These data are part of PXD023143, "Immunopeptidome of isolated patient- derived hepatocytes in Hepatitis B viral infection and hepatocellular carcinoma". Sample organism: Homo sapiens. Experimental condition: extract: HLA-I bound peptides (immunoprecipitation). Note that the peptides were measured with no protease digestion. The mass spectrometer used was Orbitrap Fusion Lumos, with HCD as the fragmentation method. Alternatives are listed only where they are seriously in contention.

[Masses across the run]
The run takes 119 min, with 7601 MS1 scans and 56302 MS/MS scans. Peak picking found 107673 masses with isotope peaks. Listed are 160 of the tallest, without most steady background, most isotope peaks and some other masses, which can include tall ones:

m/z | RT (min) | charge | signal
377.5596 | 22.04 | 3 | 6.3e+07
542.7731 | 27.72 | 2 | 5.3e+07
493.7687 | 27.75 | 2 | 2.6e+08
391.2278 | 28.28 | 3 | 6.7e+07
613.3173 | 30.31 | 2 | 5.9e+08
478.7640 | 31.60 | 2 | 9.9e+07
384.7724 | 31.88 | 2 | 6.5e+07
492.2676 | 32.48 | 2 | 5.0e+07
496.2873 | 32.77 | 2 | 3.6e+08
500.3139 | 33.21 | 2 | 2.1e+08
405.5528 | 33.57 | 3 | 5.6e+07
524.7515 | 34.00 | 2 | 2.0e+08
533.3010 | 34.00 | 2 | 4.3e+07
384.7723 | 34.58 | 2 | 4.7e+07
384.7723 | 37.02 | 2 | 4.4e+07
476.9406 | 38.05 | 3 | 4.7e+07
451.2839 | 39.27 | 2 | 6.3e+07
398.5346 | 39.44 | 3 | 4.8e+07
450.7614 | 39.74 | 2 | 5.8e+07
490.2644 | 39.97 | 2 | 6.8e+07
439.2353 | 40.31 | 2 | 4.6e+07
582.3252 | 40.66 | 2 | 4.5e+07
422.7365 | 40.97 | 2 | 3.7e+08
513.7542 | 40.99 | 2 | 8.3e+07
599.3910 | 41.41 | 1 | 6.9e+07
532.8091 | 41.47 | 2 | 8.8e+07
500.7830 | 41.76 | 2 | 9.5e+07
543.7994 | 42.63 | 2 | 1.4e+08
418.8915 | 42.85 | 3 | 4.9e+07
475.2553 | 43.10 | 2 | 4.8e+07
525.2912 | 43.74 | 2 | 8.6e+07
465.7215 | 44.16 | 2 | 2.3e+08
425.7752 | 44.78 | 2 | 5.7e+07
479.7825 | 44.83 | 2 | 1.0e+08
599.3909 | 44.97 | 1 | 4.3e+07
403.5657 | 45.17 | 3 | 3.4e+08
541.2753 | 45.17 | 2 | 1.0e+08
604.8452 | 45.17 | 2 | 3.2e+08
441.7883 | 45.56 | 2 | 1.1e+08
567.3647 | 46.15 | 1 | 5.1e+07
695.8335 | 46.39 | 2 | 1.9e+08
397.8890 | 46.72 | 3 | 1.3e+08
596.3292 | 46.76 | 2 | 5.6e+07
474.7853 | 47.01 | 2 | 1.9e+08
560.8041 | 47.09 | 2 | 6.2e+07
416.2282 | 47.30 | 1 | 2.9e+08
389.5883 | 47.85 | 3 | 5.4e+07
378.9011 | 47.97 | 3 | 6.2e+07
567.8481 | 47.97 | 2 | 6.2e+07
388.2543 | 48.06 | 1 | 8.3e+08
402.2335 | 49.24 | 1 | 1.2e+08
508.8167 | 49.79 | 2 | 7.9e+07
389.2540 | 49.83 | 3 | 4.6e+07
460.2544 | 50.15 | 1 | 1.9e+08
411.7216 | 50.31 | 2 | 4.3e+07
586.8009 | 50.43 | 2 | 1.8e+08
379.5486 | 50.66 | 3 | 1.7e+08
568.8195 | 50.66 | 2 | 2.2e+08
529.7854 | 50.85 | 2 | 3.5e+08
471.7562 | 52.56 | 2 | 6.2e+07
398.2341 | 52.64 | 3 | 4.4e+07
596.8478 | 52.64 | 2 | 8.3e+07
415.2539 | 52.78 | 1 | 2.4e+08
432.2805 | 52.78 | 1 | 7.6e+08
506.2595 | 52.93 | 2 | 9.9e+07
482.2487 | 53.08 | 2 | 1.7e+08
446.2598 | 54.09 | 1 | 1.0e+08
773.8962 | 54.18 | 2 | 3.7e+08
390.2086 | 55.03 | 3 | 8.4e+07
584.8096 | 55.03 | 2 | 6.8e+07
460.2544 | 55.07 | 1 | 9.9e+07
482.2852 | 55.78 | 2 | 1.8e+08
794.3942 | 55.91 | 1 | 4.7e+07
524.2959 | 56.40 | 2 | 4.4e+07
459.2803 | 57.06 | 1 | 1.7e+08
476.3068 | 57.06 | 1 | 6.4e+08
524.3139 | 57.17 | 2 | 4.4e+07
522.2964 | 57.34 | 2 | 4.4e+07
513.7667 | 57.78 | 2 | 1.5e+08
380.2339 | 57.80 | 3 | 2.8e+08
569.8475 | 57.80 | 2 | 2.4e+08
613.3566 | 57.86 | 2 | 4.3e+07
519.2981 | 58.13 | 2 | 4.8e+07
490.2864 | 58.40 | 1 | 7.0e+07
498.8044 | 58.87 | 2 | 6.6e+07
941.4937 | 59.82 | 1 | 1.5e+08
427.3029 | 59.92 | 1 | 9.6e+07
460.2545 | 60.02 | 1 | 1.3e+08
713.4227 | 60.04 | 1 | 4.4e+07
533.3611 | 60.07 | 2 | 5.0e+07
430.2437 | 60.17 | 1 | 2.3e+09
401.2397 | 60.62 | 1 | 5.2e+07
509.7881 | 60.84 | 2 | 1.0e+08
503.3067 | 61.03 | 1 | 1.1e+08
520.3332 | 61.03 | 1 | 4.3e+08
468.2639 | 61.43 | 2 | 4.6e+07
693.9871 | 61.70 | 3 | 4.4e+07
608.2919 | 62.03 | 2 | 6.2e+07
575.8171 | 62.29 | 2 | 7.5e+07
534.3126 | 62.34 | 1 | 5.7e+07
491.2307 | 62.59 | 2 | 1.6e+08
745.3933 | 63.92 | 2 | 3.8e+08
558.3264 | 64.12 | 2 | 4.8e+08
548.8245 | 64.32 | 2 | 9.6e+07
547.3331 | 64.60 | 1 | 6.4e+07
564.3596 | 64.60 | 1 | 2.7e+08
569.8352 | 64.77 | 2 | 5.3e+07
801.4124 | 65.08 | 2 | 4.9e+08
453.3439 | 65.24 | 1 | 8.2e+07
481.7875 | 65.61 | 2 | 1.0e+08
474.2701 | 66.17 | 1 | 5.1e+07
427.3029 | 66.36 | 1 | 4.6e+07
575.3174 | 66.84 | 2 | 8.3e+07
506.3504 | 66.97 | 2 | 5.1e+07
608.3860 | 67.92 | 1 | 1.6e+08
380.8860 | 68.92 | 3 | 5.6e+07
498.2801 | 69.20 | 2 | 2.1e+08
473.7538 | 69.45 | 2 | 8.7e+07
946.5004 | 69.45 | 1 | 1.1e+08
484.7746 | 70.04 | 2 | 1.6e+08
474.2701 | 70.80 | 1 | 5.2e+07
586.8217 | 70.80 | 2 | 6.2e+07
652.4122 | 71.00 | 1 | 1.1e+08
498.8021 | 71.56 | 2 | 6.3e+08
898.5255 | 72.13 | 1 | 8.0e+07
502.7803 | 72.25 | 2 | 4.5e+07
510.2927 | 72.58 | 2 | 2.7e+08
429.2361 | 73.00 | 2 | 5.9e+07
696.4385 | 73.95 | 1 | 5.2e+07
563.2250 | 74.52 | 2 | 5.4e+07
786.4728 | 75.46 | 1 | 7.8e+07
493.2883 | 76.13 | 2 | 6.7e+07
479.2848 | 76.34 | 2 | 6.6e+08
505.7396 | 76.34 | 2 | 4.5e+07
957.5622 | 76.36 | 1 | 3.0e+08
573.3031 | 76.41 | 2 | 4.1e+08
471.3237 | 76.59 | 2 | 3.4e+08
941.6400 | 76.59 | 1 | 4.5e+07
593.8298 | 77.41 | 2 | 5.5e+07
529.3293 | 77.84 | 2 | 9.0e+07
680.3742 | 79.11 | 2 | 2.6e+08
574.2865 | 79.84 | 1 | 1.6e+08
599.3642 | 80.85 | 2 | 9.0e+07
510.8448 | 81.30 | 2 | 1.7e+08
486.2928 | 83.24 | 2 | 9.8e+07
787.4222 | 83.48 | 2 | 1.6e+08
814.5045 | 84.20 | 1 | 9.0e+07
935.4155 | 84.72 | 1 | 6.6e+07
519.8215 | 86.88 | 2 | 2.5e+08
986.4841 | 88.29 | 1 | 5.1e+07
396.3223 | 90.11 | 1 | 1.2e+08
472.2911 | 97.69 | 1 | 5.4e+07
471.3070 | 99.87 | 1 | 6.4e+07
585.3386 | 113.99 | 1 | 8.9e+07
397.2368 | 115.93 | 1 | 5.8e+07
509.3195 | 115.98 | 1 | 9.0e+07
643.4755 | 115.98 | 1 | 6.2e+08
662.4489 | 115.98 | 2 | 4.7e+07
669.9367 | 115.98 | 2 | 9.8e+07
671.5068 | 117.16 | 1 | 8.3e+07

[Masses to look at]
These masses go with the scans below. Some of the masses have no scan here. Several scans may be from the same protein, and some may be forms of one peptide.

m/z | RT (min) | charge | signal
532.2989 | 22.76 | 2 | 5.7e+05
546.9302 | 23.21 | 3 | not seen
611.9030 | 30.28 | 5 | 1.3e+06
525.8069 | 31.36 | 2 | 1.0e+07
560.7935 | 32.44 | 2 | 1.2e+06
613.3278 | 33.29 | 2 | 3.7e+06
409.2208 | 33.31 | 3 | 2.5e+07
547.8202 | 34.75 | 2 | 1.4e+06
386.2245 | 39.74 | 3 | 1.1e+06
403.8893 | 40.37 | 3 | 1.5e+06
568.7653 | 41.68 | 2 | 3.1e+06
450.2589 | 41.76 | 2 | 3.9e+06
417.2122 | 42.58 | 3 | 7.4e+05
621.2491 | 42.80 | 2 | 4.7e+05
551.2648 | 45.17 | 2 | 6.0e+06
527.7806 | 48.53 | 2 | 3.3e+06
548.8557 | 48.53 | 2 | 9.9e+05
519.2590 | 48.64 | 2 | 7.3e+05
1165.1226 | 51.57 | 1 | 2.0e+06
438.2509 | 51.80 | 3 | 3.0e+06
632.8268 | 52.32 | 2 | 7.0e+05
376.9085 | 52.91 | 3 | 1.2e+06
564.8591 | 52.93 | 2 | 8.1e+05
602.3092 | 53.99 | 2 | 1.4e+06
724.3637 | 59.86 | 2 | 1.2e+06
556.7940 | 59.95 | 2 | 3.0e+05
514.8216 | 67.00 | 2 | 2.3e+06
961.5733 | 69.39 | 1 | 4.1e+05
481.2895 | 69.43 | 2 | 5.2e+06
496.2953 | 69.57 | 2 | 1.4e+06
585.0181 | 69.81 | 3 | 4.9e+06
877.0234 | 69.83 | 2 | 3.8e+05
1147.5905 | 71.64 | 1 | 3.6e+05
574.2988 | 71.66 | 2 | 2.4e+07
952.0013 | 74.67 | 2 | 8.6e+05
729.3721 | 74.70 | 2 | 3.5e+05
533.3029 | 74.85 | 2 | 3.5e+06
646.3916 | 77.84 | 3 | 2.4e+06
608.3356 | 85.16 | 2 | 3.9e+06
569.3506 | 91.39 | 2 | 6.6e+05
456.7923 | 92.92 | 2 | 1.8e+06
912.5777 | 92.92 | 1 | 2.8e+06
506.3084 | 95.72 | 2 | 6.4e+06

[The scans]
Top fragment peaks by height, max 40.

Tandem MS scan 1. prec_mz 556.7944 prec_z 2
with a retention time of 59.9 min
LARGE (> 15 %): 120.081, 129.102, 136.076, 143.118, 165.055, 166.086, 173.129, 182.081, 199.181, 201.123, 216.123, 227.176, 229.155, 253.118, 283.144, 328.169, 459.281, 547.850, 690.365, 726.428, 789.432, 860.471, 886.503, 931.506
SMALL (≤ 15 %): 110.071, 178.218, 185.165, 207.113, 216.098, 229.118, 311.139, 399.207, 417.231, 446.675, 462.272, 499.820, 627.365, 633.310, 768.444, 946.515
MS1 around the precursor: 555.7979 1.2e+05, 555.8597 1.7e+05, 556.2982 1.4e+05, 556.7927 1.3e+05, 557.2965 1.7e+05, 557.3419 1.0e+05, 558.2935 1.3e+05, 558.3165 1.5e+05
Annotation: 182.081: y1 +Y | 253.118: y2 +A | 462.272: b4 | 690.365: b6 +PM | 789.432: b7 +V | 860.471: b8 +A | 931.506: b9 +A | 328.169: PMV internal | 399.207: PMVA internal | 136.076: immonium Y
Likeliest peptide: KVAYPMVAAY
Conf.: high, 95%

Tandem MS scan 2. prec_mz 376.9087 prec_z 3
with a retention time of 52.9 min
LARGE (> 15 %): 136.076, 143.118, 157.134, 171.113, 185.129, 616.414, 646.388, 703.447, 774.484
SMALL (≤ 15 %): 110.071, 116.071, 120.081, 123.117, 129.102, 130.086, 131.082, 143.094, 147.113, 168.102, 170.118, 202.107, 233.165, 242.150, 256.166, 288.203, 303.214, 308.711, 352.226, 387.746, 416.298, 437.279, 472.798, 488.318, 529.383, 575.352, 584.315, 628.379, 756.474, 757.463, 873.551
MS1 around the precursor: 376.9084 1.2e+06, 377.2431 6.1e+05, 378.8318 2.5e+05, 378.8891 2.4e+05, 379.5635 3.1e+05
Annotation: 147.113: y1 +K | 303.214: y2 +R | 416.298: y3 +L | 529.383: y4 +L | 616.414: y5 +S | 308.711: y5²⁺ | 703.447: y6 +S | 352.226: y6²⁺ | 774.484: y7 +A | 387.746: y7²⁺ | 873.551: y8 +V | 437.279: y8²⁺ | 472.798: y9²⁺ +A | 185.129: b2 +AL | 256.166: b3 +A | 129.102: y1-H2O | 130.086: y1-NH3 | 756.474: y7-H2O | 757.463: y7-NH3 | 157.134: a2 | 143.118: AV-CO internal | 171.113: AV internal | 242.150: AVA internal
Likeliest peptide: ALAVASSLLRK
Conf.: very high, 99%

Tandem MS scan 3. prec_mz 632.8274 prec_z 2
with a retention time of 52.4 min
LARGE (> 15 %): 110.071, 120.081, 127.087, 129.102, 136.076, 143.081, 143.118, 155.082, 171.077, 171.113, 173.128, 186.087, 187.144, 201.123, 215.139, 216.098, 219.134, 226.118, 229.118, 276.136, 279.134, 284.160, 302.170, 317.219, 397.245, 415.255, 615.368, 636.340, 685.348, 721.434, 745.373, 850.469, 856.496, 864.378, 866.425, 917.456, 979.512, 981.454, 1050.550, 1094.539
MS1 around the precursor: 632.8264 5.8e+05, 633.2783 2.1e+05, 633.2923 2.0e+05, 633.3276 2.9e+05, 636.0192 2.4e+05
Annotation: 317.219: y3 +KAV | 636.340: y6 +TAM[+15.9949] | 866.425: y8 +TE | 981.454: y9 +D | 1094.539: y10 +I | 171.113: b2 +GL | 917.456: y9-CH4SO | 143.118: a2
Likeliest peptide: GLIDTETAM[+15.9949]KAV
Conf.: high, 90%

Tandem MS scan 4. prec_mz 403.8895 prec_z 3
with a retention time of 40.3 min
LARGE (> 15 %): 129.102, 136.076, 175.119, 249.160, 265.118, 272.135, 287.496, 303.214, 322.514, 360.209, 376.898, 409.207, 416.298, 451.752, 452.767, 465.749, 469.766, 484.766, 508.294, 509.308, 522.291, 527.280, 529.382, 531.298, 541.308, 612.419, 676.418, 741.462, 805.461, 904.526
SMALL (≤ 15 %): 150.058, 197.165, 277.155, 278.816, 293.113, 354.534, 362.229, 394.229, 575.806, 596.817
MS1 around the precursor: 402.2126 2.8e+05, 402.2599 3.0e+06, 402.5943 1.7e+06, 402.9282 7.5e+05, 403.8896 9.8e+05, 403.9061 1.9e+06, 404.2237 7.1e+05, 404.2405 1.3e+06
Annotation: 150.058: y1 +M | 469.766: y7²⁺ | 527.280: y8²⁺ +D | 272.135: b2 +RD | 409.207: b6-NH3²⁺ | 465.749: b7-NH3²⁺ | 522.291: b8-NH3²⁺ | 136.076: immonium Y
Likeliest peptide: RDSYRRILM
Conf.: high, 90%
Probable second peptide in the scan: KLYEM[+15.9949]ILKR (3+), giving 175.119: y1 | 303.214: y2 | 416.298: y3 | 529.382: y4 | 676.418: y5 | 805.461: y6

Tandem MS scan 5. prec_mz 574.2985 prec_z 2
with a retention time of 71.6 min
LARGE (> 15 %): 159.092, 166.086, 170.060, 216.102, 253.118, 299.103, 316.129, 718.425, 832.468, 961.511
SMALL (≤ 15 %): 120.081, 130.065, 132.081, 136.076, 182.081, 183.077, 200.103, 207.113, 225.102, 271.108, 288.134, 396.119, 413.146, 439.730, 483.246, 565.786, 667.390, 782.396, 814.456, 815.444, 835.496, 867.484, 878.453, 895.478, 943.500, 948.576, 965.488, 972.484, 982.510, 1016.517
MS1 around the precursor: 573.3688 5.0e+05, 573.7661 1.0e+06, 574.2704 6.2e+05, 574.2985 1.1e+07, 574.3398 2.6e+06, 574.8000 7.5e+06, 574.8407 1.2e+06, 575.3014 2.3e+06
Annotation: 166.086: y1 +F | 253.118: y2 +S | 718.425: y6 | 832.468: y7 +N | 961.511: y8 +E | 316.129: b2 +WE | 782.396: b6 | 895.478: b7 +L | 982.510: b8 +S | 814.456: y7-H2O | 815.444: y7-NH3 | 943.500: y8-H2O | 413.146: b3-NH3 | 878.453: b7-NH3 | 439.730: b7-NH3²⁺ | 965.488: b8-NH3 | 483.246: b8-NH3²⁺ | 288.134: a2 | 867.484: a7 | 565.786: parent-NH3²⁺ | 120.081: immonium F | 159.092: immonium W
Likeliest peptide: WENPRVLSF
Conf.: very high, 99%

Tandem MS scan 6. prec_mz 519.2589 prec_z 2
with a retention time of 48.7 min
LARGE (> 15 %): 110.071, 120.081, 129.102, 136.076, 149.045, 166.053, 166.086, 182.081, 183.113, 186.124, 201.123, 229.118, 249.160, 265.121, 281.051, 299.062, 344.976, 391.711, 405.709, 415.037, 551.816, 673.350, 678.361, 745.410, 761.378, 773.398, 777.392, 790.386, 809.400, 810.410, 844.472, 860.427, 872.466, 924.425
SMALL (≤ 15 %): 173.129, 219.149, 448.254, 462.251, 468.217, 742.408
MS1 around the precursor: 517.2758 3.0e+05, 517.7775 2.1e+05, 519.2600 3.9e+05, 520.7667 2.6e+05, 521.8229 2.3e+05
Annotation: 166.053: y1 +M[+15.9949] | 265.121: y2 +V | 678.361: y6 | 809.400: y7 +M | 924.425: y8 +D | 229.118: b2 +ID | 773.398: b7 | 872.466: b8 +V | 860.427: y8-CH4SO | 201.123: a2 | 844.472: a8
Likeliest peptide: IDMSRVAVM[+15.9949]
Conf.: very high, 99%

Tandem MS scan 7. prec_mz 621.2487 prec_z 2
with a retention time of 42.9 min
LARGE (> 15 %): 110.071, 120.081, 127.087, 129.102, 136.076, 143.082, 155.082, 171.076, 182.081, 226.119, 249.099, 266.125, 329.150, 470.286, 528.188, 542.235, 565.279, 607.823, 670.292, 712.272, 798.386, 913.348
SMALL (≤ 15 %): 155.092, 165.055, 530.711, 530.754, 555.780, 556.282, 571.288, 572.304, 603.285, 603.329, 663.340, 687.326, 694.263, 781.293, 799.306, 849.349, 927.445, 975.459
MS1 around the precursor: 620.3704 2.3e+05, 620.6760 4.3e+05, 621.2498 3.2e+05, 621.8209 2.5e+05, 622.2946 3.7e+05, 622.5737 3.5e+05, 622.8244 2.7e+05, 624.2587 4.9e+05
Annotation: 182.081: y1 +Y | 329.150: y2 +F | 266.125: b2 +HQ | 528.188: b4 +M[+15.9949]D | 712.272: b6 +PS | 799.306: b7 +S | 913.348: b8 +N | 530.711: b9²⁺ +F | 249.099: b2-NH3 | 694.263: b6-H2O | 781.293: b7-H2O | 849.349: b8-CH4SO | 110.071: immonium H | 120.081: immonium F | 136.076: immonium Y
Likeliest peptide: HQM[+15.9949]DPSSNFY
Conf.: very high, 99%
Probable second peptide in the scan: HQFEQKFNY (2+), giving 542.235: b4 | 571.288: y4 | 670.292: b5 | 798.386: b6 | 975.459: y7

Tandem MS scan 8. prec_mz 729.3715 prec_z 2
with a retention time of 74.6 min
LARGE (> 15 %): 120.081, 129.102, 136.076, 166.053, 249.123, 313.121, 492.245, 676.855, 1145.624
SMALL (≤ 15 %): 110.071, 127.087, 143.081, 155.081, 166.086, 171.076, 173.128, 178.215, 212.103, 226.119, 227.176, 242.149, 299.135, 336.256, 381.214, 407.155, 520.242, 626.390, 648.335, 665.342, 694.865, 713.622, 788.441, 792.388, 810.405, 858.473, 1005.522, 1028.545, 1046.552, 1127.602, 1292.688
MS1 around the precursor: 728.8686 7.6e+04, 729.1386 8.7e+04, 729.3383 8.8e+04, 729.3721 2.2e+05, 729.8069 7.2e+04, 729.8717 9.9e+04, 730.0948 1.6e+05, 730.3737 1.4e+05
Annotation: 166.053: y1 +M[+15.9949] | 313.121: y2 +F | 810.405: y7 | 407.155: b4 | 520.242: b5 +L | 648.335: b6 +K | 858.473: b8 +PL | 1046.552: b10 +ST | 1145.624: b11 +V | 1292.688: b12 +F | 249.123: y2-CH4SO | 1028.545: b10-H2O | 1127.602: b11-H2O | 492.245: a5 | 120.081: immonium F | 136.076: immonium Y
Likeliest peptide: GEYGLKPLSTVFM[+15.9949]
Conf.: very high, 99%

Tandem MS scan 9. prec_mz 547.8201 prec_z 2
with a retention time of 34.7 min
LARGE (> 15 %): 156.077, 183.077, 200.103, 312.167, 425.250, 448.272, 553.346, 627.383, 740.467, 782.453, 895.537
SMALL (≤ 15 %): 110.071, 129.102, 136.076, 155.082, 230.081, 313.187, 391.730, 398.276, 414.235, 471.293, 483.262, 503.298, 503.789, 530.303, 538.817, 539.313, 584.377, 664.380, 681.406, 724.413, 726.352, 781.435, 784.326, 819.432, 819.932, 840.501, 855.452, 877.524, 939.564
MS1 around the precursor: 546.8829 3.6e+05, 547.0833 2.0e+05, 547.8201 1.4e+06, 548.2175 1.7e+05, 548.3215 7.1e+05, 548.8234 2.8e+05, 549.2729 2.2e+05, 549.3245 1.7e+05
Annotation: 156.077: y1 +H | 312.167: y3 +GV | 425.250: y4 +I | 553.346: y5 +K | 681.406: y6 +Q | 782.453: y7 +T | 391.730: y7²⁺ | 895.537: y8 +I | 448.272: y8²⁺ | 200.103: b2 +AQ | 313.187: b3 +I | 414.235: b4 +T | 840.501: b8 | 939.564: b9 +V | 664.380: y6-NH3 | 877.524: y8-H2O | 503.298: y9-H2O²⁺ | 503.789: y9-NH3²⁺ | 183.077: b2-NH3 | 538.817: parent-H2O²⁺ | 398.276: KIGV internal | 471.293: ITQK internal | 110.071: immonium H
Likeliest peptide: AQITQKIGVH
Conf.: very high, 99%

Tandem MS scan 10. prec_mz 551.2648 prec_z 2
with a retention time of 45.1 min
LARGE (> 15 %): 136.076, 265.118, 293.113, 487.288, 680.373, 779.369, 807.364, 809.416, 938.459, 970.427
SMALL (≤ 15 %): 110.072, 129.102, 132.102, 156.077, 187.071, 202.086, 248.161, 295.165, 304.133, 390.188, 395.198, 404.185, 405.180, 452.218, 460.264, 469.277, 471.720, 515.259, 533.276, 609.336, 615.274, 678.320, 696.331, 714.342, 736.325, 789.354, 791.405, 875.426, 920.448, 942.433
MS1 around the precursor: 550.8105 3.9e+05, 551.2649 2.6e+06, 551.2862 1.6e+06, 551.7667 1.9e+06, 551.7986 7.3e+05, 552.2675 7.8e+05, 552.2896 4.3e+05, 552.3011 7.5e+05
Annotation: 132.102: y1 +L | 295.165: y2 +Y | 609.336: y5 +RSA | 680.373: y6 +A | 809.416: y7 +E | 938.459: y8 +E | 293.113: b2 +YE | 736.325: b6 | 807.364: b7 +A | 404.185: b7²⁺ | 970.427: b8 +Y | 791.405: y7-H2O | 920.448: y8-H2O | 789.354: b7-H2O | 265.118: a2 | 779.369: a7 | 942.433: a8 | 136.076: immonium Y
Likeliest peptide: YEEARSAYL
Conf.: very high, 99%

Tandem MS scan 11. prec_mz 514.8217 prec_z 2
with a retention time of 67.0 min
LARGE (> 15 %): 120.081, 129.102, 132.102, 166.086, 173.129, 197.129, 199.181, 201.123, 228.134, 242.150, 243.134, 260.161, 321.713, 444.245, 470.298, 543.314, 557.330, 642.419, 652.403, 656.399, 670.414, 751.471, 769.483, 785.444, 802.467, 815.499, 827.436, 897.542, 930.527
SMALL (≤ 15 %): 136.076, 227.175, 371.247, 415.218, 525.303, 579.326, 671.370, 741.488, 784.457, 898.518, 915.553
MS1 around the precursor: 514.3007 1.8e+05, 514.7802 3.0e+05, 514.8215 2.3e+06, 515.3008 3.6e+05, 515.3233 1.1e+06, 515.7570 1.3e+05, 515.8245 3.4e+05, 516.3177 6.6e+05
Annotation: 132.102: y1 +L | 260.161: y2 +Q | 802.467: y7 | 915.553: y8 +L | 227.175: b2 +LL | 470.298: b4 +KD | 557.330: b5 +S | 670.414: b6 +I | 769.483: b7 +V | 897.542: b8 +Q | 242.150: y2-H2O | 243.134: y2-NH3 | 784.457: y7-H2O | 785.444: y7-NH3 | 898.518: y8-NH3 | 652.403: b6-H2O | 751.471: b7-H2O | 199.181: a2 | 642.419: a6 | 741.488: a7 | 173.129: SI-CO internal | 201.123: SI internal | 228.134: VQ internal | 415.218: DSIV internal | 444.245: LKDS internal
Likeliest peptide: LLKDSIVQL
Conf.: very high, 99%

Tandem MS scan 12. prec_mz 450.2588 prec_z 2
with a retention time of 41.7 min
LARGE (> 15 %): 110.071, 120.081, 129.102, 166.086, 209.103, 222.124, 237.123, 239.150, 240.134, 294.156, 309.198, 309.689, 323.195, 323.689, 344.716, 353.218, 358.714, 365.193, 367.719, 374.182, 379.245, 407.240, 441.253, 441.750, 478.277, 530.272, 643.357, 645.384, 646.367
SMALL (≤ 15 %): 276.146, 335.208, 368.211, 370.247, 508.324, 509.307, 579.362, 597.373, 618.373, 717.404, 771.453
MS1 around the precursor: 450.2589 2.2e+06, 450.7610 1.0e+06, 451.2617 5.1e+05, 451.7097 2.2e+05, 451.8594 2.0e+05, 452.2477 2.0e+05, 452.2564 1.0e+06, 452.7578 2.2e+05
Annotation: 166.086: y1 +F | 237.123: y2 +A | 374.182: y3 +H | 530.272: y5 +GV | 643.357: y6 +I | 771.453: y7 +K | 370.247: b3 +QKI | 367.719: b7²⁺ | 239.150: b2-H2O | 240.134: b2-NH3 | 353.218: b3-NH3 | 508.324: b5-H2O | 509.307: b5-NH3 | 645.384: b6-H2O | 646.367: b6-NH3 | 323.195: b6-H2O²⁺ | 323.689: b6-NH3²⁺ | 717.404: b7-NH3 | 358.714: b7-H2O²⁺ | 441.253: parent-H2O²⁺ | 441.750: parent-NH3²⁺ | 209.103: HA internal | 294.156: GVH internal | 365.193: GVHA internal | 407.240: IGVH internal | 110.071: immonium H | 120.081: immonium F
Likeliest peptide: QKIGVHAF
Conf.: very high, 99%

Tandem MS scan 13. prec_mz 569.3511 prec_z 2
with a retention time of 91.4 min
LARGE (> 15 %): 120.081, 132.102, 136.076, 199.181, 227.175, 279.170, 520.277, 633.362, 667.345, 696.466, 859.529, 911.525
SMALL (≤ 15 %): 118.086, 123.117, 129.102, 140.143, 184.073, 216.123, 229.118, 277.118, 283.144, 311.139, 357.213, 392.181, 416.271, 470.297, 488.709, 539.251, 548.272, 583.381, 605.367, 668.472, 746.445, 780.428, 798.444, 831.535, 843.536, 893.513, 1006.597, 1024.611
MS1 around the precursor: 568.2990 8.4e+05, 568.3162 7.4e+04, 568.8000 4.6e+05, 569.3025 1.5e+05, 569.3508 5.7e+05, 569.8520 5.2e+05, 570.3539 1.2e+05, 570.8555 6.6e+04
Annotation: 132.102: y1 +L | 279.170: y2 +F | 798.444: y6 | 911.525: y7 +I | 1024.611: y8 +L | 227.175: b2 +LL | 583.381: b5 +IKD | 696.466: b6 +I | 859.529: b7 +Y | 1006.597: b8 +F | 780.428: y6-H2O | 893.513: y7-H2O | 199.181: a2 | 668.472: a6 | 831.535: a7 | 229.118: DI internal | 283.144: YF-CO internal | 311.139: YF internal | 357.213: IKD internal | 392.181: DIY internal | 470.297: LIKD internal | 520.277: KDIY internal | 539.251: DIYF internal | 120.081: immonium F | 136.076: immonium Y
Likeliest peptide: LLIKDIYFL
Conf.: very high, 99%

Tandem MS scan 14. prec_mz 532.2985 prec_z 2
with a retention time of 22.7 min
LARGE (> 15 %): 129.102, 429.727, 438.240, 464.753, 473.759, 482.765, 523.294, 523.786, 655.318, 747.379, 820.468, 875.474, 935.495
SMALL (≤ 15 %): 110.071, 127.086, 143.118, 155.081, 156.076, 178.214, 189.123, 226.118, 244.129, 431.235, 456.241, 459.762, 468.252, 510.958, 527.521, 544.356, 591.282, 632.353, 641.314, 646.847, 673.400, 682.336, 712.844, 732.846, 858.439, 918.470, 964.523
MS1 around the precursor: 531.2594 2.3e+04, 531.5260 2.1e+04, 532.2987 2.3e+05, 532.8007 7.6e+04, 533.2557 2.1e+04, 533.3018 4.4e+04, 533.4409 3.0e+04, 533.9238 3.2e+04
Annotation: 189.123: y2 +AV | 544.356: y5 +RAK | 673.400: y6 +E | 820.468: y7 +F | 935.495: y8 +D | 468.252: y8²⁺ | 244.129: b2 +KD | 747.379: b6 | 875.474: b7 +K | 438.240: b7²⁺ | 473.759: b8²⁺ +A | 918.470: y8-NH3 | 226.118: b2-H2O | 858.439: b7-NH3 | 429.727: b7-NH3²⁺ | 464.753: b8-H2O²⁺ | 523.294: parent-H2O²⁺ | 523.786: parent-NH3²⁺
Likeliest peptide: KDFERAKAV
Conf.: very high, 99%

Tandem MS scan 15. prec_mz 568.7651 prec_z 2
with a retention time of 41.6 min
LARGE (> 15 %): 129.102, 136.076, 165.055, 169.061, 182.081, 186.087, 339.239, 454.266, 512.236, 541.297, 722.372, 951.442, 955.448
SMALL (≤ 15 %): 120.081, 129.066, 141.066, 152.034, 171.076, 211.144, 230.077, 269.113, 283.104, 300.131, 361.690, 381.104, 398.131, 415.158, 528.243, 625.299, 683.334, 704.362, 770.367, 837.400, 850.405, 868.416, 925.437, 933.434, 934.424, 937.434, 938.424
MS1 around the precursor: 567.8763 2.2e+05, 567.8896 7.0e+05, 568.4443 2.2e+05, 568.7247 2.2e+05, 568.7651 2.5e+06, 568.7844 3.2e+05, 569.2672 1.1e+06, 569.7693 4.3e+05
Annotation: 182.081: y1 +Y | 269.113: y2 +S | 512.236: y4 +KD | 722.372: y6 +PL | 361.690: y6²⁺ | 837.400: y7 +D | 951.442: y8 +N | 186.087: b2 +GQ | 300.131: b3 +N | 415.158: b4 +D | 625.299: b6 +PL | 868.416: b8 +KD | 955.448: b9 +S | 704.362: y6-H2O | 933.434: y8-H2O | 934.424: y8-NH3 | 169.061: b2-NH3 | 283.104: b3-NH3 | 398.131: b4-NH3 | 850.405: b8-H2O | 937.434: b9-H2O | 938.424: b9-NH3 | 211.144: PL internal | 230.077: ND internal | 339.239: PLK internal | 454.266: DPLK internal | 541.297: PLKDS internal | 136.076: immonium Y
Likeliest peptide: GQNDPLKDSY
Conf.: very high, 99%

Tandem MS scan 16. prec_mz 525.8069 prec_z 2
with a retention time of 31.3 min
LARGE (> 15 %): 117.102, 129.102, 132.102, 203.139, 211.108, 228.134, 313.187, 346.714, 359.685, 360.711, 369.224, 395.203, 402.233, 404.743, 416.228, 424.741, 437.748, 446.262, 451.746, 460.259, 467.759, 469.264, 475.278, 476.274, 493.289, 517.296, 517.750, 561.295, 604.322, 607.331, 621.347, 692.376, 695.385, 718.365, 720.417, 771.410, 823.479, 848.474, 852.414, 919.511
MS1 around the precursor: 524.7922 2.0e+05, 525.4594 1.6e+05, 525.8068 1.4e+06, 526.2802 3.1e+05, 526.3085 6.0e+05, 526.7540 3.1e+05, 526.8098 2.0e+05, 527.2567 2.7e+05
Annotation: 132.102: y1 +L | 203.139: y2 +A | 695.385: y6 | 823.479: y7 +K | 476.274: y8²⁺ +Q | 228.134: b2 +VQ | 493.289: b4 +KH | 607.331: b5 +N | 720.417: b6 +I | 360.711: b6²⁺ | 848.474: b7 +Q | 424.741: b7²⁺ | 919.511: b8 +A | 460.259: b8²⁺ | 313.187: y3-H2O | 467.759: y8-NH3²⁺ | 211.108: b2-NH3 | 475.278: b4-H2O | 416.228: b7-NH3²⁺ | 451.746: b8-NH3²⁺ | 517.296: parent-NH3²⁺
Likeliest peptide: VQKHNIQAL
Conf.: very high, 99%

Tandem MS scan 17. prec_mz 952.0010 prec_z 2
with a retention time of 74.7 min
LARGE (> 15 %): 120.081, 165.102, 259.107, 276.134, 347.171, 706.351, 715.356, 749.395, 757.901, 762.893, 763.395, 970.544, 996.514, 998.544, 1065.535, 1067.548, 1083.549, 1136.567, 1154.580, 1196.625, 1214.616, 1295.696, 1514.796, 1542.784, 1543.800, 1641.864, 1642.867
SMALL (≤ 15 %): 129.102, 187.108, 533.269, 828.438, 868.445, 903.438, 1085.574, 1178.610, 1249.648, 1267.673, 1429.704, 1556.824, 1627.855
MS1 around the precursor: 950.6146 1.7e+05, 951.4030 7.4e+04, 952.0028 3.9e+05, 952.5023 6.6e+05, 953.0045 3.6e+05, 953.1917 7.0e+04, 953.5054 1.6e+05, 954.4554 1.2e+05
Annotation: 1556.824: y15 | 1627.855: y16 +A | 276.134: b2 +FQ | 347.171: b3 +A | 828.438: b7 | 998.544: b9 +GI | 1085.574: b10 +S | 1214.616: b11 +E | 1429.704: b13 +QS | 715.356: b13²⁺ | 1542.784: b14 +L | 1641.864: b15 +V | 259.107: b2-NH3 | 706.351: b13-H2O²⁺ | 762.893: b14-H2O²⁺ | 970.544: a9 | 1514.796: a14 | 187.108: VS internal | 120.081: immonium F | 763.395: b14-H2O²⁺ M+1 | 1543.800: b14 M+1 | 1642.867: b15 M+1
Likeliest peptide: FQAPDLRGISEQSLVVSG
Conf.: very high, 99%

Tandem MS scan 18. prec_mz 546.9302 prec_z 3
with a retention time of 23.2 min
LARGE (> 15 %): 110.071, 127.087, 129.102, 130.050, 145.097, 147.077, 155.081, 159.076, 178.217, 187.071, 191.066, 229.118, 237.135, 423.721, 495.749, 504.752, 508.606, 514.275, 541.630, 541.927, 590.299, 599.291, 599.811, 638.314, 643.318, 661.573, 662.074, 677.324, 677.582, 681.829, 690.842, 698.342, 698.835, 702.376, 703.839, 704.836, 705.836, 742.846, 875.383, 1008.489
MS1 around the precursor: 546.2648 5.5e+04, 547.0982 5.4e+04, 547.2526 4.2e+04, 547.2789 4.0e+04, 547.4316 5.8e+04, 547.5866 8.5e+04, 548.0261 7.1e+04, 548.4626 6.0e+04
Annotation: -
Likeliest peptide: unidentified

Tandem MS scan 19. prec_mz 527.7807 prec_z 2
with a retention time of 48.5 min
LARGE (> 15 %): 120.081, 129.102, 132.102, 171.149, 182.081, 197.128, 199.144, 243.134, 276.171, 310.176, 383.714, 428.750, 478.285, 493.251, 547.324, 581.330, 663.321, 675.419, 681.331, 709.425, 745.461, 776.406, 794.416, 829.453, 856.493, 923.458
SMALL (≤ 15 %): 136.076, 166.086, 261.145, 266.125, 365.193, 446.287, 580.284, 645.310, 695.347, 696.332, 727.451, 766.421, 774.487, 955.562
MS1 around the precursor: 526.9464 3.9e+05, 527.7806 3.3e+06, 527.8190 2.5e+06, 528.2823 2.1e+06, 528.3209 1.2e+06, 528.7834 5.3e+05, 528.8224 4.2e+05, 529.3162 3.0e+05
Annotation: 132.102: y1 +L | 261.145: y2 +E | 365.193: b3 +VQH | 493.251: b4 +Q | 580.284: b5 +S | 681.331: b6 +T | 794.416: b7 +L | 923.458: b8 +E | 243.134: y2-H2O | 663.321: b6-H2O | 776.406: b7-H2O | 766.421: a7
Likeliest peptide: VQHQSTLEL
Conf.: very high, 99%
Probable second peptide in the scan: VVFKGTLKY (2+), giving 182.081: y1 | 199.144: b2 | 310.176: y2 | 581.330: y5 | 709.425: y6 | 745.461: b7 | 856.493: y7 | 955.562: y8

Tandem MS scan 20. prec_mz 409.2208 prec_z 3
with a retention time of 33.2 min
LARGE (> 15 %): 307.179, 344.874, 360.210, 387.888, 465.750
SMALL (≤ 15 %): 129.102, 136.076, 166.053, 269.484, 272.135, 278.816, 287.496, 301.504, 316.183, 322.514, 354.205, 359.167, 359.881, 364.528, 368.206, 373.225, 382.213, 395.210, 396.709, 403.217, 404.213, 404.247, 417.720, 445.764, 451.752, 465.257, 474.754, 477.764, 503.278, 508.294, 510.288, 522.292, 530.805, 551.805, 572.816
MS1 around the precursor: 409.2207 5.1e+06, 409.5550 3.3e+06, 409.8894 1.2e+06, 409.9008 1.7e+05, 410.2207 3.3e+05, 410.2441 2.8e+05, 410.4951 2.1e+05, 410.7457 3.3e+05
Compared with scan 4, this peptide measures about 15.99 Da heavier. The peaks in common include that scan's b2. Shifted by that mass, divided by the ion's charge: that scan's y1 to 166.053, y7²⁺ to 477.764.
Annotation: 166.053: y1 +M[+15.9949] | 477.764: y7²⁺ | 272.135: b2 +RD | 359.167: b3 +S | 417.720: b6²⁺ +YRR | 530.805: b8²⁺ +IL | 445.764: y7-CH4SO²⁺ | 465.257: b7-H2O²⁺ | 465.750: b7-NH3²⁺ | 522.292: b8-NH3²⁺ | 387.888: parent-CH4SO³⁺ | 403.217: parent-H2O³⁺ | 136.076: immonium Y
Likeliest peptide: RDSYRRILM[+15.9949]
Conf.: very high, 99%

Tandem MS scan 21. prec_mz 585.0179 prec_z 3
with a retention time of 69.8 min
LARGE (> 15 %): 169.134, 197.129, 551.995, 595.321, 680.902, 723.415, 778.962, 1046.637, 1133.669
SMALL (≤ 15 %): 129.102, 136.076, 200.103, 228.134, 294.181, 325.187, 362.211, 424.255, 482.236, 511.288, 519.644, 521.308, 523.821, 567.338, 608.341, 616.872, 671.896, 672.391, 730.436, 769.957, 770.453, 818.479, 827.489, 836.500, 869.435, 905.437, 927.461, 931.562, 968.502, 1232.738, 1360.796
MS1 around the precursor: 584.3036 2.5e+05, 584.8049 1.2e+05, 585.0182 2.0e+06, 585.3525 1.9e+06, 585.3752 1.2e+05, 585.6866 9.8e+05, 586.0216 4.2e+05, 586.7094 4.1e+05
Annotation: 482.236: y4 | 595.321: y5 +L | 723.415: y6 +K | 362.211: y6²⁺ | 836.500: y7 +I | 1046.637: y9 +PL | 523.821: y9²⁺ | 1133.669: y10 +S | 567.338: y10²⁺ | 1232.738: y11 +V | 616.872: y11²⁺ | 1360.796: y12 +Q | 680.902: y12²⁺ | 730.436: y13²⁺ +V | 778.962: y14²⁺ +P | 519.644: y14³⁺ | 827.489: y15²⁺ +P | 551.995: y15³⁺ | 197.129: b2 +VP | 294.181: b3 +P | 521.308: b5 +VQ | 671.896: y12-H2O²⁺ | 672.391: y12-NH3²⁺ | 769.957: y14-H2O²⁺ | 770.453: y14-NH3²⁺ | 169.134: a2 | 228.134: VQ internal | 325.187: PVQ internal | 424.255: PVQV internal | 511.288: PVQVS internal | 608.341: PPVQVS internal | 136.076: immonium Y
Likeliest peptide: VPPVQVSPLIKLGRYS
Conf.: very high, 99%

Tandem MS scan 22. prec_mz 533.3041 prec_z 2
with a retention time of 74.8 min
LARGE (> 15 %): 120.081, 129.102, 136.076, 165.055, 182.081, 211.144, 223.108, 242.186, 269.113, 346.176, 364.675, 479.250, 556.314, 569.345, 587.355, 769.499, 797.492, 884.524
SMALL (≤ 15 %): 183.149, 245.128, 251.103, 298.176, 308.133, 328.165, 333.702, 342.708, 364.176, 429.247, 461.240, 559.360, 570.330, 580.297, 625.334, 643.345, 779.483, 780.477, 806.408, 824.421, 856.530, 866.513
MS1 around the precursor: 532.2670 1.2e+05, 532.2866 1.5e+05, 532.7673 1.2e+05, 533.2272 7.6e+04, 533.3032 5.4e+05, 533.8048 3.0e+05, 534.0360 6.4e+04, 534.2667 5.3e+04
Annotation: 182.081: y1 +Y | 269.113: y2 +S | 479.250: y4 +PL | 580.297: y5 +T | 824.421: y7 +PF | 242.186: b2 +KL | 587.355: b5 +PFT | 342.708: b6²⁺ +P | 797.492: b7 +L | 884.524: b8 +S | 251.103: y2-H2O | 461.240: y4-H2O | 806.408: y7-H2O | 569.345: b5-H2O | 570.330: b5-NH3 | 333.702: b6-H2O²⁺ | 779.483: b7-H2O | 866.513: b8-H2O | 559.360: a5 | 769.499: a7 | 856.530: a8 | 183.149: LP-CO internal | 211.144: LP internal | 245.128: PF internal | 298.176: PLS internal | 328.165: PFT-H2O internal | 346.176: PFT internal | 556.314: PFTPL internal | 643.345: PFTPLS internal | 120.081: immonium F | 136.076: immonium Y
Likeliest peptide: KLPFTPLSY
Conf.: very high, 99%

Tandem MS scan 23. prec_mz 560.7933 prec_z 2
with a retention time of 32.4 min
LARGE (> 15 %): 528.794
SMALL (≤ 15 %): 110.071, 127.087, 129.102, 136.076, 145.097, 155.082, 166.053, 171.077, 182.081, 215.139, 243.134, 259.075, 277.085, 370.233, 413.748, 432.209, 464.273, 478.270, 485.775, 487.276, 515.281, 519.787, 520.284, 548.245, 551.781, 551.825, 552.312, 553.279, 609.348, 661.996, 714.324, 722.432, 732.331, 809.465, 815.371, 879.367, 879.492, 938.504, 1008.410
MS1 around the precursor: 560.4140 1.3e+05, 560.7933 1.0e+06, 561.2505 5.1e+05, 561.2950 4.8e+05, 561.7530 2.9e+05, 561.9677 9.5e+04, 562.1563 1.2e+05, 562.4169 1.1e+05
Annotation: 166.053: y1 +M[+15.9949] | 370.233: b6²⁺ | 413.748: b7²⁺ +S | 478.270: b8²⁺ +E | 277.085: y2-H2O | 609.348: b5-NH3 | 722.432: b6-NH3 | 809.465: b7-NH3 | 938.504: b8-NH3 | 528.794: parent-CH4SO²⁺ | 551.781: parent-H2O²⁺
Likeliest peptide: RRAEILSEM[+15.9949]
Conf.: high, 90%

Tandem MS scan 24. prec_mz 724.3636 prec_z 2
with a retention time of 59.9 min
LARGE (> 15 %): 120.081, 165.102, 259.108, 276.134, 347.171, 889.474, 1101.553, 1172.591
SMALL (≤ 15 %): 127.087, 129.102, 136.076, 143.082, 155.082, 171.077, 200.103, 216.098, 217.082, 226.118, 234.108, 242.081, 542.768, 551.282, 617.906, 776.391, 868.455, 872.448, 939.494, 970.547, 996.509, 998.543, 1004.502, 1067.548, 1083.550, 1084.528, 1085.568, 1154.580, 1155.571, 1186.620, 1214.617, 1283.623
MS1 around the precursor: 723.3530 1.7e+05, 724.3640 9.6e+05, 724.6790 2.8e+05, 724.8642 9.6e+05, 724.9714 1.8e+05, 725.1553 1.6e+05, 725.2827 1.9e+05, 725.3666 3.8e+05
Relative to scan 17, this peptide measures about 455.27 Da lighter. Shared peaks include that scan's b2, b3, b9, b10 and b11. Moved by the same mass: that scan's y15 to 1101.553 (y10 here), y16 to 1172.591 (y11 here).
Annotation: 234.108: y2 +QS | 776.391: y7 | 889.474: y8 +L | 1004.502: y9 +D | 1101.553: y10 +P | 551.282: y10²⁺ | 1172.591: y11 +A | 276.134: b2 +FQ | 347.171: b3 +A | 998.543: b9 | 1085.568: b10 +S | 1214.617: b11 +E | 216.098: y2-H2O | 217.082: y2-NH3 | 872.448: y8-NH3 | 1083.550: y10-H2O | 1084.528: y10-NH3 | 542.768: y10-NH3²⁺ | 1154.580: y11-H2O | 1155.571: y11-NH3 | 1283.623: y12-NH3 | 259.108: b2-NH3 | 970.547: a9 | 1186.620: a11 | 200.103: QA internal | 120.081: immonium F
Likeliest peptide: FQAPDLRGISEQS
Conf.: very high, 99%

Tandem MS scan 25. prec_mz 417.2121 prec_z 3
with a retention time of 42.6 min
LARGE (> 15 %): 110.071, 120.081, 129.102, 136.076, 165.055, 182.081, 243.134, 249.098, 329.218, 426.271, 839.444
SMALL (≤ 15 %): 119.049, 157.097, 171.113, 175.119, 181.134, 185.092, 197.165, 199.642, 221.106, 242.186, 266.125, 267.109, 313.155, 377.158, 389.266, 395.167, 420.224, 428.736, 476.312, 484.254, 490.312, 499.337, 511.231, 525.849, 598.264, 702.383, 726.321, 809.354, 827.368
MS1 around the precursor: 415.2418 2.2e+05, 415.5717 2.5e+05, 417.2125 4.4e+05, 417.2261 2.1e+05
Annotation: 182.081: y1 +Y | 242.186: b2 +KI | 329.218: b3 +S | 426.271: b4 +P | 702.383: b6 +FE | 839.444: b7 +H | 420.224: b7²⁺ | 484.254: b8²⁺ +Q | 157.097: SP-CO internal | 185.092: SP internal | 249.098: EH-H2O internal | 266.125: HQ internal | 267.109: EH internal | 377.158: EHQ-H2O internal | 395.167: EHQ internal | 511.231: PFEH internal | 110.071: immonium H | 120.081: immonium F | 136.076: immonium Y
Likeliest peptide: KISPFEHQTY
Conf.: very high, 99%

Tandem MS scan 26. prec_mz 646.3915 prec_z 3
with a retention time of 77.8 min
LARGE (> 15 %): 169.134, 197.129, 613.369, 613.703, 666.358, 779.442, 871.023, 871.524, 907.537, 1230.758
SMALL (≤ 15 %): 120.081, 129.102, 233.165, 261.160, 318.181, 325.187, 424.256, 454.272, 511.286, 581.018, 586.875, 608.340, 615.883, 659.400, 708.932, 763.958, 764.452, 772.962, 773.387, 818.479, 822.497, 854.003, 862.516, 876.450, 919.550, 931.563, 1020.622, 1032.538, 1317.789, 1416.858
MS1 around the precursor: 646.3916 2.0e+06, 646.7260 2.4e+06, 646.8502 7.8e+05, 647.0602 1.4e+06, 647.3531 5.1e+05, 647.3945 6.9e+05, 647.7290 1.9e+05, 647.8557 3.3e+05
Compared with scan 21, the neutral mass is about 184.12 Da heavier. Shared peaks include that scan's b2. Moved by the same mass, divided by the ion's charge: scan 21's y4 to 666.358 (y6 here), y5 to 779.442 (y7 here), y6 to 907.537 (y8 here), y6²⁺ to 454.272 (y8²⁺ here), y7 to 1020.622 (y9 here).
Annotation: 666.358: y6 | 779.442: y7 +L | 907.537: y8 +K | 454.272: y8²⁺ | 1020.622: y9 +I | 1230.758: y11 +PL | 615.883: y11²⁺ | 1317.789: y12 +S | 659.400: y12²⁺ | 1416.858: y13 +V | 708.932: y13²⁺ | 772.962: y14²⁺ +Q | 822.497: y15²⁺ +V | 871.023: y16²⁺ +P | 581.018: y16³⁺ | 919.550: y17²⁺ +P | 613.369: y17³⁺ | 197.129: b2 +VP | 763.958: y14-H2O²⁺ | 764.452: y14-NH3²⁺ | 862.516: y16-NH3²⁺ | 169.134: a2 | 325.187: PVQ internal | 424.256: PVQV internal | 511.286: PVQVS internal | 608.340: PPVQVS internal | 613.703: y17³⁺ M+1 | 871.524: y16²⁺ M+1
Likeliest peptide: VPPVQVSPLIKLGRYSAL
Conf.: very high, 99%

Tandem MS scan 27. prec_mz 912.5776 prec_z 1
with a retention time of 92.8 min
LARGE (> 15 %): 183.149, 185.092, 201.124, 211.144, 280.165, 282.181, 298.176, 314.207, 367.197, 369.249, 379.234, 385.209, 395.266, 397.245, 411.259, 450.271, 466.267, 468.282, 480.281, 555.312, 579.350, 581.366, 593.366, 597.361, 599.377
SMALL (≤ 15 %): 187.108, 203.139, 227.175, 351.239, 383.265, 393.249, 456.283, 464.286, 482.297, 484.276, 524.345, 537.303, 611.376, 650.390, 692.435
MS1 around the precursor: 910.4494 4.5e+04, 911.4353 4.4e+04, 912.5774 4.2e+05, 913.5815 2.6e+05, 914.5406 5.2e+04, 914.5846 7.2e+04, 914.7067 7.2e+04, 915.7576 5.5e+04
Annotation: 203.139: y2 +AL | 599.377: y6 | 227.175: b2 +IL | 314.207: b3 +S | 411.259: b4 +P | 524.345: b5 +L | 611.376: b6 +S | 581.366: y6-H2O | 393.249: b4-H2O | 593.366: b6-H2O | 692.435: b7-H2O | 383.265: a4
Likeliest peptide: ILSPLSVAL
Conf.: very high, 99%

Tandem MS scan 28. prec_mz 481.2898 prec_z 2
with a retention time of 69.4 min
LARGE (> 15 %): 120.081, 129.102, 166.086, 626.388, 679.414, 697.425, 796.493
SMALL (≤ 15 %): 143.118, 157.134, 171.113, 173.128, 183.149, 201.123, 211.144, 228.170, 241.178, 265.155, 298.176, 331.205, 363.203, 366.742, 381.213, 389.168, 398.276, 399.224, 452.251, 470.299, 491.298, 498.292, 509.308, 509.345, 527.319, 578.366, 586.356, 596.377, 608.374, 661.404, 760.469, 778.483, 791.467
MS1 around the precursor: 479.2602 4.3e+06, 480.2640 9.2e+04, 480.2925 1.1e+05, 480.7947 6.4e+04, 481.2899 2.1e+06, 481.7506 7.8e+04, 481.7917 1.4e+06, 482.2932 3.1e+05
Annotation: 166.086: y1 +F | 265.155: y2 +V | 791.467: y7 | 171.113: b2 +GL | 509.345: b5 +KPL | 596.377: b6 +S | 697.425: b7 +T | 796.493: b8 +V | 578.366: b6-H2O | 679.414: b7-H2O | 778.483: b8-H2O | 143.118: a2 | 173.128: LS-CO internal | 183.149: PL-CO internal | 201.123: LS internal | 211.144: PL internal | 298.176: PLS internal | 399.224: PLST internal | 498.292: PLSTV internal | 120.081: immonium F
Likeliest peptide: GLKPLSTVF
Conf.: very high, 99%

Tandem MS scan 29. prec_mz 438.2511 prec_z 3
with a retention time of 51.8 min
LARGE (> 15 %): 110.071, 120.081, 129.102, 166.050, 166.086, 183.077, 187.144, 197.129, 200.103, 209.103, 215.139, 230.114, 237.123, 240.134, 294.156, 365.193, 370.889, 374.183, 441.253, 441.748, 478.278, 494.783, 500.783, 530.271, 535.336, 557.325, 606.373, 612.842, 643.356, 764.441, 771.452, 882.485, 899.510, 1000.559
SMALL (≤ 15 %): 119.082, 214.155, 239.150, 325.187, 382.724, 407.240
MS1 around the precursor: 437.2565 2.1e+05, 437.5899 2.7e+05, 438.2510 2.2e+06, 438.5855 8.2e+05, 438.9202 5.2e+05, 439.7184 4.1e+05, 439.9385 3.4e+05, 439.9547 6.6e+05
Relative to scan 9, this peptide measures about 218.11 Da heavier. Shared peaks include that scan's b2. Shifted by that mass: that scan's y1 to 374.183 (y3 here), y3 to 530.271 (y5 here), y4 to 643.356 (y6 here), y5 to 771.452 (y7 here), y6 to 899.510 (y8 here).
Annotation: 166.086: y1 +F | 237.123: y2 +A | 374.183: y3 +H | 530.271: y5 +GV | 643.356: y6 +I | 771.452: y7 +K | 899.510: y8 +Q | 1000.559: y9 +T | 500.783: y9²⁺ | 557.325: y10²⁺ +I | 200.103: b2 +AQ | 882.485: y8-NH3 | 441.748: y8-NH3²⁺ | 612.842: y11-NH3²⁺ | 183.077: b2-NH3 | 187.144: IT-CO internal | 197.129: IT-H2O internal | 209.103: HA internal | 215.139: IT internal | 230.114: TQ internal | 294.156: GVH internal | 365.193: GVHA internal | 407.240: IGVH internal | 110.071: immonium H | 120.081: immonium F
Likeliest peptide: AQITQKIGVHAF
Conf.: very high, 99%

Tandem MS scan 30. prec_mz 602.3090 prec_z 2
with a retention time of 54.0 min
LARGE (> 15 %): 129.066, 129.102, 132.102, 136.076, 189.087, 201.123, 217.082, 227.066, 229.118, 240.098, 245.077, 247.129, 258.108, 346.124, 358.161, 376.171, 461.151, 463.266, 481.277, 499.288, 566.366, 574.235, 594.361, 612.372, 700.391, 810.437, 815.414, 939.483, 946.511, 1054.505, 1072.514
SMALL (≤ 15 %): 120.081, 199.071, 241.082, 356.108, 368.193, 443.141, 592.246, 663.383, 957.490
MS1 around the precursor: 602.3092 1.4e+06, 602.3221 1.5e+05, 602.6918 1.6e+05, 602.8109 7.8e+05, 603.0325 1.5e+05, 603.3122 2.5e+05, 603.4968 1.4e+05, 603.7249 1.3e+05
Annotation: 132.102: y1 +L | 247.129: y2 +D | 376.171: y3 +E | 592.246: y5 +SE | 946.511: y8 +KLI | 258.108: b2 +EQ | 499.288: b4 +KL | 612.372: b5 +I | 957.490: b8 +SEE | 1072.514: b9 +D | 229.118: y2-H2O | 358.161: y3-H2O | 574.235: y5-H2O | 240.098: b2-H2O | 241.082: b2-NH3 | 368.193: b3-H2O | 481.277: b4-H2O | 594.361: b5-H2O | 810.437: b7-H2O | 939.483: b8-H2O | 1054.505: b9-H2O | 189.087: SE-CO internal | 199.071: SE-H2O internal | 201.123: IS internal | 217.082: SE internal | 227.066: ED-H2O internal | 245.077: ED internal | 346.124: SEE internal | 461.151: SEED internal
Likeliest peptide: EQKLISEEDL
Conf.: very high, 99%

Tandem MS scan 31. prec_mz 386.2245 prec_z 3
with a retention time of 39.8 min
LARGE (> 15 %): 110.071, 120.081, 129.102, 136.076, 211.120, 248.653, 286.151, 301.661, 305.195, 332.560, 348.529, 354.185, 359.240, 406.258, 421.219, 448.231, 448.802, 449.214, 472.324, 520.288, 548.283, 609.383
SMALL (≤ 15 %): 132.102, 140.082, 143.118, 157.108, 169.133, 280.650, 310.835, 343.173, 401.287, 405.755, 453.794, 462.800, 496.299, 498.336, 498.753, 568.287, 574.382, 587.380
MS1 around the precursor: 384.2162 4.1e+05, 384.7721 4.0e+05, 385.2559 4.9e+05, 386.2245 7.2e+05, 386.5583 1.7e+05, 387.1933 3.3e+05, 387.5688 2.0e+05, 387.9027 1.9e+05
Annotation: 132.102: y1 +L | 401.287: y3 +RL | 472.324: y4 +A | 609.383: y5 +H | 305.195: y5²⁺ | 286.151: b2 +RE | 449.214: b3 +Y | 548.283: b4 +V | 343.173: b5²⁺ +H | 448.231: b7-NH3²⁺ | 421.219: a3 | 520.288: a4 | 110.071: immonium H | 136.076: immonium Y
Likeliest peptide: REYVHARLL
Conf.: very high, 99%

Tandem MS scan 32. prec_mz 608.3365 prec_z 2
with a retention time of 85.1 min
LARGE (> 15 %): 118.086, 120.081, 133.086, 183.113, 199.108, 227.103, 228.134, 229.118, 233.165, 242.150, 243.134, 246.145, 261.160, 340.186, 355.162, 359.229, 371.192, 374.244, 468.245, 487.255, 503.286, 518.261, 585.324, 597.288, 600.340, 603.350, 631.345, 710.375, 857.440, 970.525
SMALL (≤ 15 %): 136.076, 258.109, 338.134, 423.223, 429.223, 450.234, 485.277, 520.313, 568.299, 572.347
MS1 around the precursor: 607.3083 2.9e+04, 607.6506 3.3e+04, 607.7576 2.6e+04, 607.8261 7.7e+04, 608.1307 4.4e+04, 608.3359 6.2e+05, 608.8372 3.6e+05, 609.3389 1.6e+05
Annotation: 118.086: y1 +V | 246.145: y2 +Q | 359.229: y3 +I | 585.324: y5 +PE | 261.160: b2 +FL | 374.244: b3 +L | 503.286: b4 +E | 631.345: b5 +Q | 857.440: b7 +PE | 970.525: b8 +I | 228.134: y2-H2O | 229.118: y2-NH3 | 568.299: y5-NH3 | 485.277: b4-H2O | 233.165: a2 | 603.350: a5 | 199.108: PE-CO internal | 227.103: PE internal | 242.150: IQ internal | 243.134: LE internal | 258.109: EQ internal | 340.186: PEI internal | 355.162: EQP internal | 371.192: LEQ internal | 468.245: LEQP internal | 120.081: immonium F
Likeliest peptide: FLLEQPEIQV
Conf.: very high, 99%

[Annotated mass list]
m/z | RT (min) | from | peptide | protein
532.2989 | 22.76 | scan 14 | KDFERAKAV | PLCG2
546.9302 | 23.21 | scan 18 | unknown | -
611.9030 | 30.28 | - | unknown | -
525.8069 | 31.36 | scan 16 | VQKHNIQAL | PRKAR1A
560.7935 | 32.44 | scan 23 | RRAEILSEM[+15.9949] | OAS3
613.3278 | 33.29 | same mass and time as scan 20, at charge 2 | RDSYRRILM[+15.9949] | PRKAR1A (or a close relative)
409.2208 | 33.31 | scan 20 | RDSYRRILM[+15.9949] | PRKAR1A (or a close relative)
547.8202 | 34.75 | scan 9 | AQITQKIGVH | ISG15
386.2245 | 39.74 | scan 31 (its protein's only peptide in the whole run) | REYVHARLL | BOK (rests on one peptide)
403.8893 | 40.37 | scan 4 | RDSYRRILM | PRKAR1A (or a close relative)
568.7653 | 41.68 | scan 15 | GQNDPLKDSY | MAP4
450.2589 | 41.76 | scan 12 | QKIGVHAF | ISG15
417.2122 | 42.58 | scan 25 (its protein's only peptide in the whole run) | KISPFEHQTY | MAPK1 (or a close relative) (rests on one peptide)
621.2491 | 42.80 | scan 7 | HQM[+15.9949]DPSSNFY | RASGEF1B
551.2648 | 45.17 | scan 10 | YEEARSAYL | NAGLU
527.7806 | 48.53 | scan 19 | VQHQSTLEL | SERPINF2
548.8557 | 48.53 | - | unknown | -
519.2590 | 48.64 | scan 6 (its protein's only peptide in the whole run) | IDMSRVAVM[+15.9949] | PAFAH2 (rests on one peptide)
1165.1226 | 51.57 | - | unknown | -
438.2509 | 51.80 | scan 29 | AQITQKIGVHAF | ISG15
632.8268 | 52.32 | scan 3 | GLIDTETAM[+15.9949]KAV | HSD11B1
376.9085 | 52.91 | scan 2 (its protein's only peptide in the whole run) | ALAVASSLLRK | OSGIN1 (rests on one peptide)
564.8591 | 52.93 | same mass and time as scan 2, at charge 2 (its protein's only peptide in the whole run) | ALAVASSLLRK | OSGIN1 (rests on one peptide)
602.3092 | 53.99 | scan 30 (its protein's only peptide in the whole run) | EQKLISEEDL | MYC (rests on one peptide)
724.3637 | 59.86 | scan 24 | FQAPDLRGISEQS | SERPINF2
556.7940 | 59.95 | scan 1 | KVAYPMVAAY | HSD11B1
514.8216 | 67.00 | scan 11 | LLKDSIVQL | PRKAR1A
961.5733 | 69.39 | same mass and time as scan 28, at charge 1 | GLKPLSTVF | ISG15
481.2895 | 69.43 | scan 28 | GLKPLSTVF | ISG15
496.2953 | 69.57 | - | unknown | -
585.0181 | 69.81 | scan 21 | VPPVQVSPLIKLGRYS | ATP5ME
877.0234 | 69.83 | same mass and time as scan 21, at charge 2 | VPPVQVSPLIKLGRYS | ATP5ME
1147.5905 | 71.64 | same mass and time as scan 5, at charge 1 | WENPRVLSF | OAS3
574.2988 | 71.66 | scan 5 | WENPRVLSF | OAS3
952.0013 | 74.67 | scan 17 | FQAPDLRGISEQSLVVSG | SERPINF2
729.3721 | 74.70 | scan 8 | GEYGLKPLSTVFM[+15.9949] | ISG15
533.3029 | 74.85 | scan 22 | KLPFTPLSY | TMCO1
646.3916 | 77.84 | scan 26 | VPPVQVSPLIKLGRYSAL | ATP5ME
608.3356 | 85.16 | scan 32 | FLLEQPEIQV | SERPINF2
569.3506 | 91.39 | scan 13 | LLIKDIYFL | RASGEF1B (or a close relative)
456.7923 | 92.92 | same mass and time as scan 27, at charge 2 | ILSPLSVAL | SERPINF2
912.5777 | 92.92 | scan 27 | ILSPLSVAL | SERPINF2
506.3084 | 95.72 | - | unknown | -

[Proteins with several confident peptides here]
- Scans 1 and 3: 2 peptides of 11-beta-hydroxysteroid dehydrogenase 1 (HSD11B1, P28845). These scans cover residues 174-183 and 216-227 of its 292 residues.
- Scans 4, 11, 16 and 20: 3 peptides of cAMP-dependent protein kinase type I-alpha regulatory subunit (PRKAR1A, P10644). These scans cover residues 22-38 and 228-236 of its 381 residues. 1 of the peptides could also come from a close relative.
- Scans 5 and 23: 2 peptides of 2'-5'-oligoadenylate synthase 3 (OAS3, Q9Y6K5). These scans cover residues 93-101 and 865-873 of its 1087 residues.
- Scans 7 and 13: 2 peptides of Ras-GEF domain-containing family member 1B (RASGEF1B, Q0VAM2). These scans cover residues 337-346 and 376-384 of its 473 residues. 1 of the peptides could also come from a close relative.
- Scans 8, 9, 12, 28 and 29: 5 peptides of Ubiquitin-like protein ISG15 (ISG15, P05161). These scans cover residues 30-41 and 138-150 of its 165 residues.
- Scans 17, 19, 24, 27 and 32: 5 peptides of Alpha-2-antiplasmin (SERPINF2, P08697). These scans cover residues 107-115, 278-287 and 360-386 of its 491 residues.
- Scans 21 and 26: 2 peptides of ATP synthase F(0) complex subunit e, mitochondrial (ATP5ME, P56385). These scans cover residues 2-19 of its 69 residues.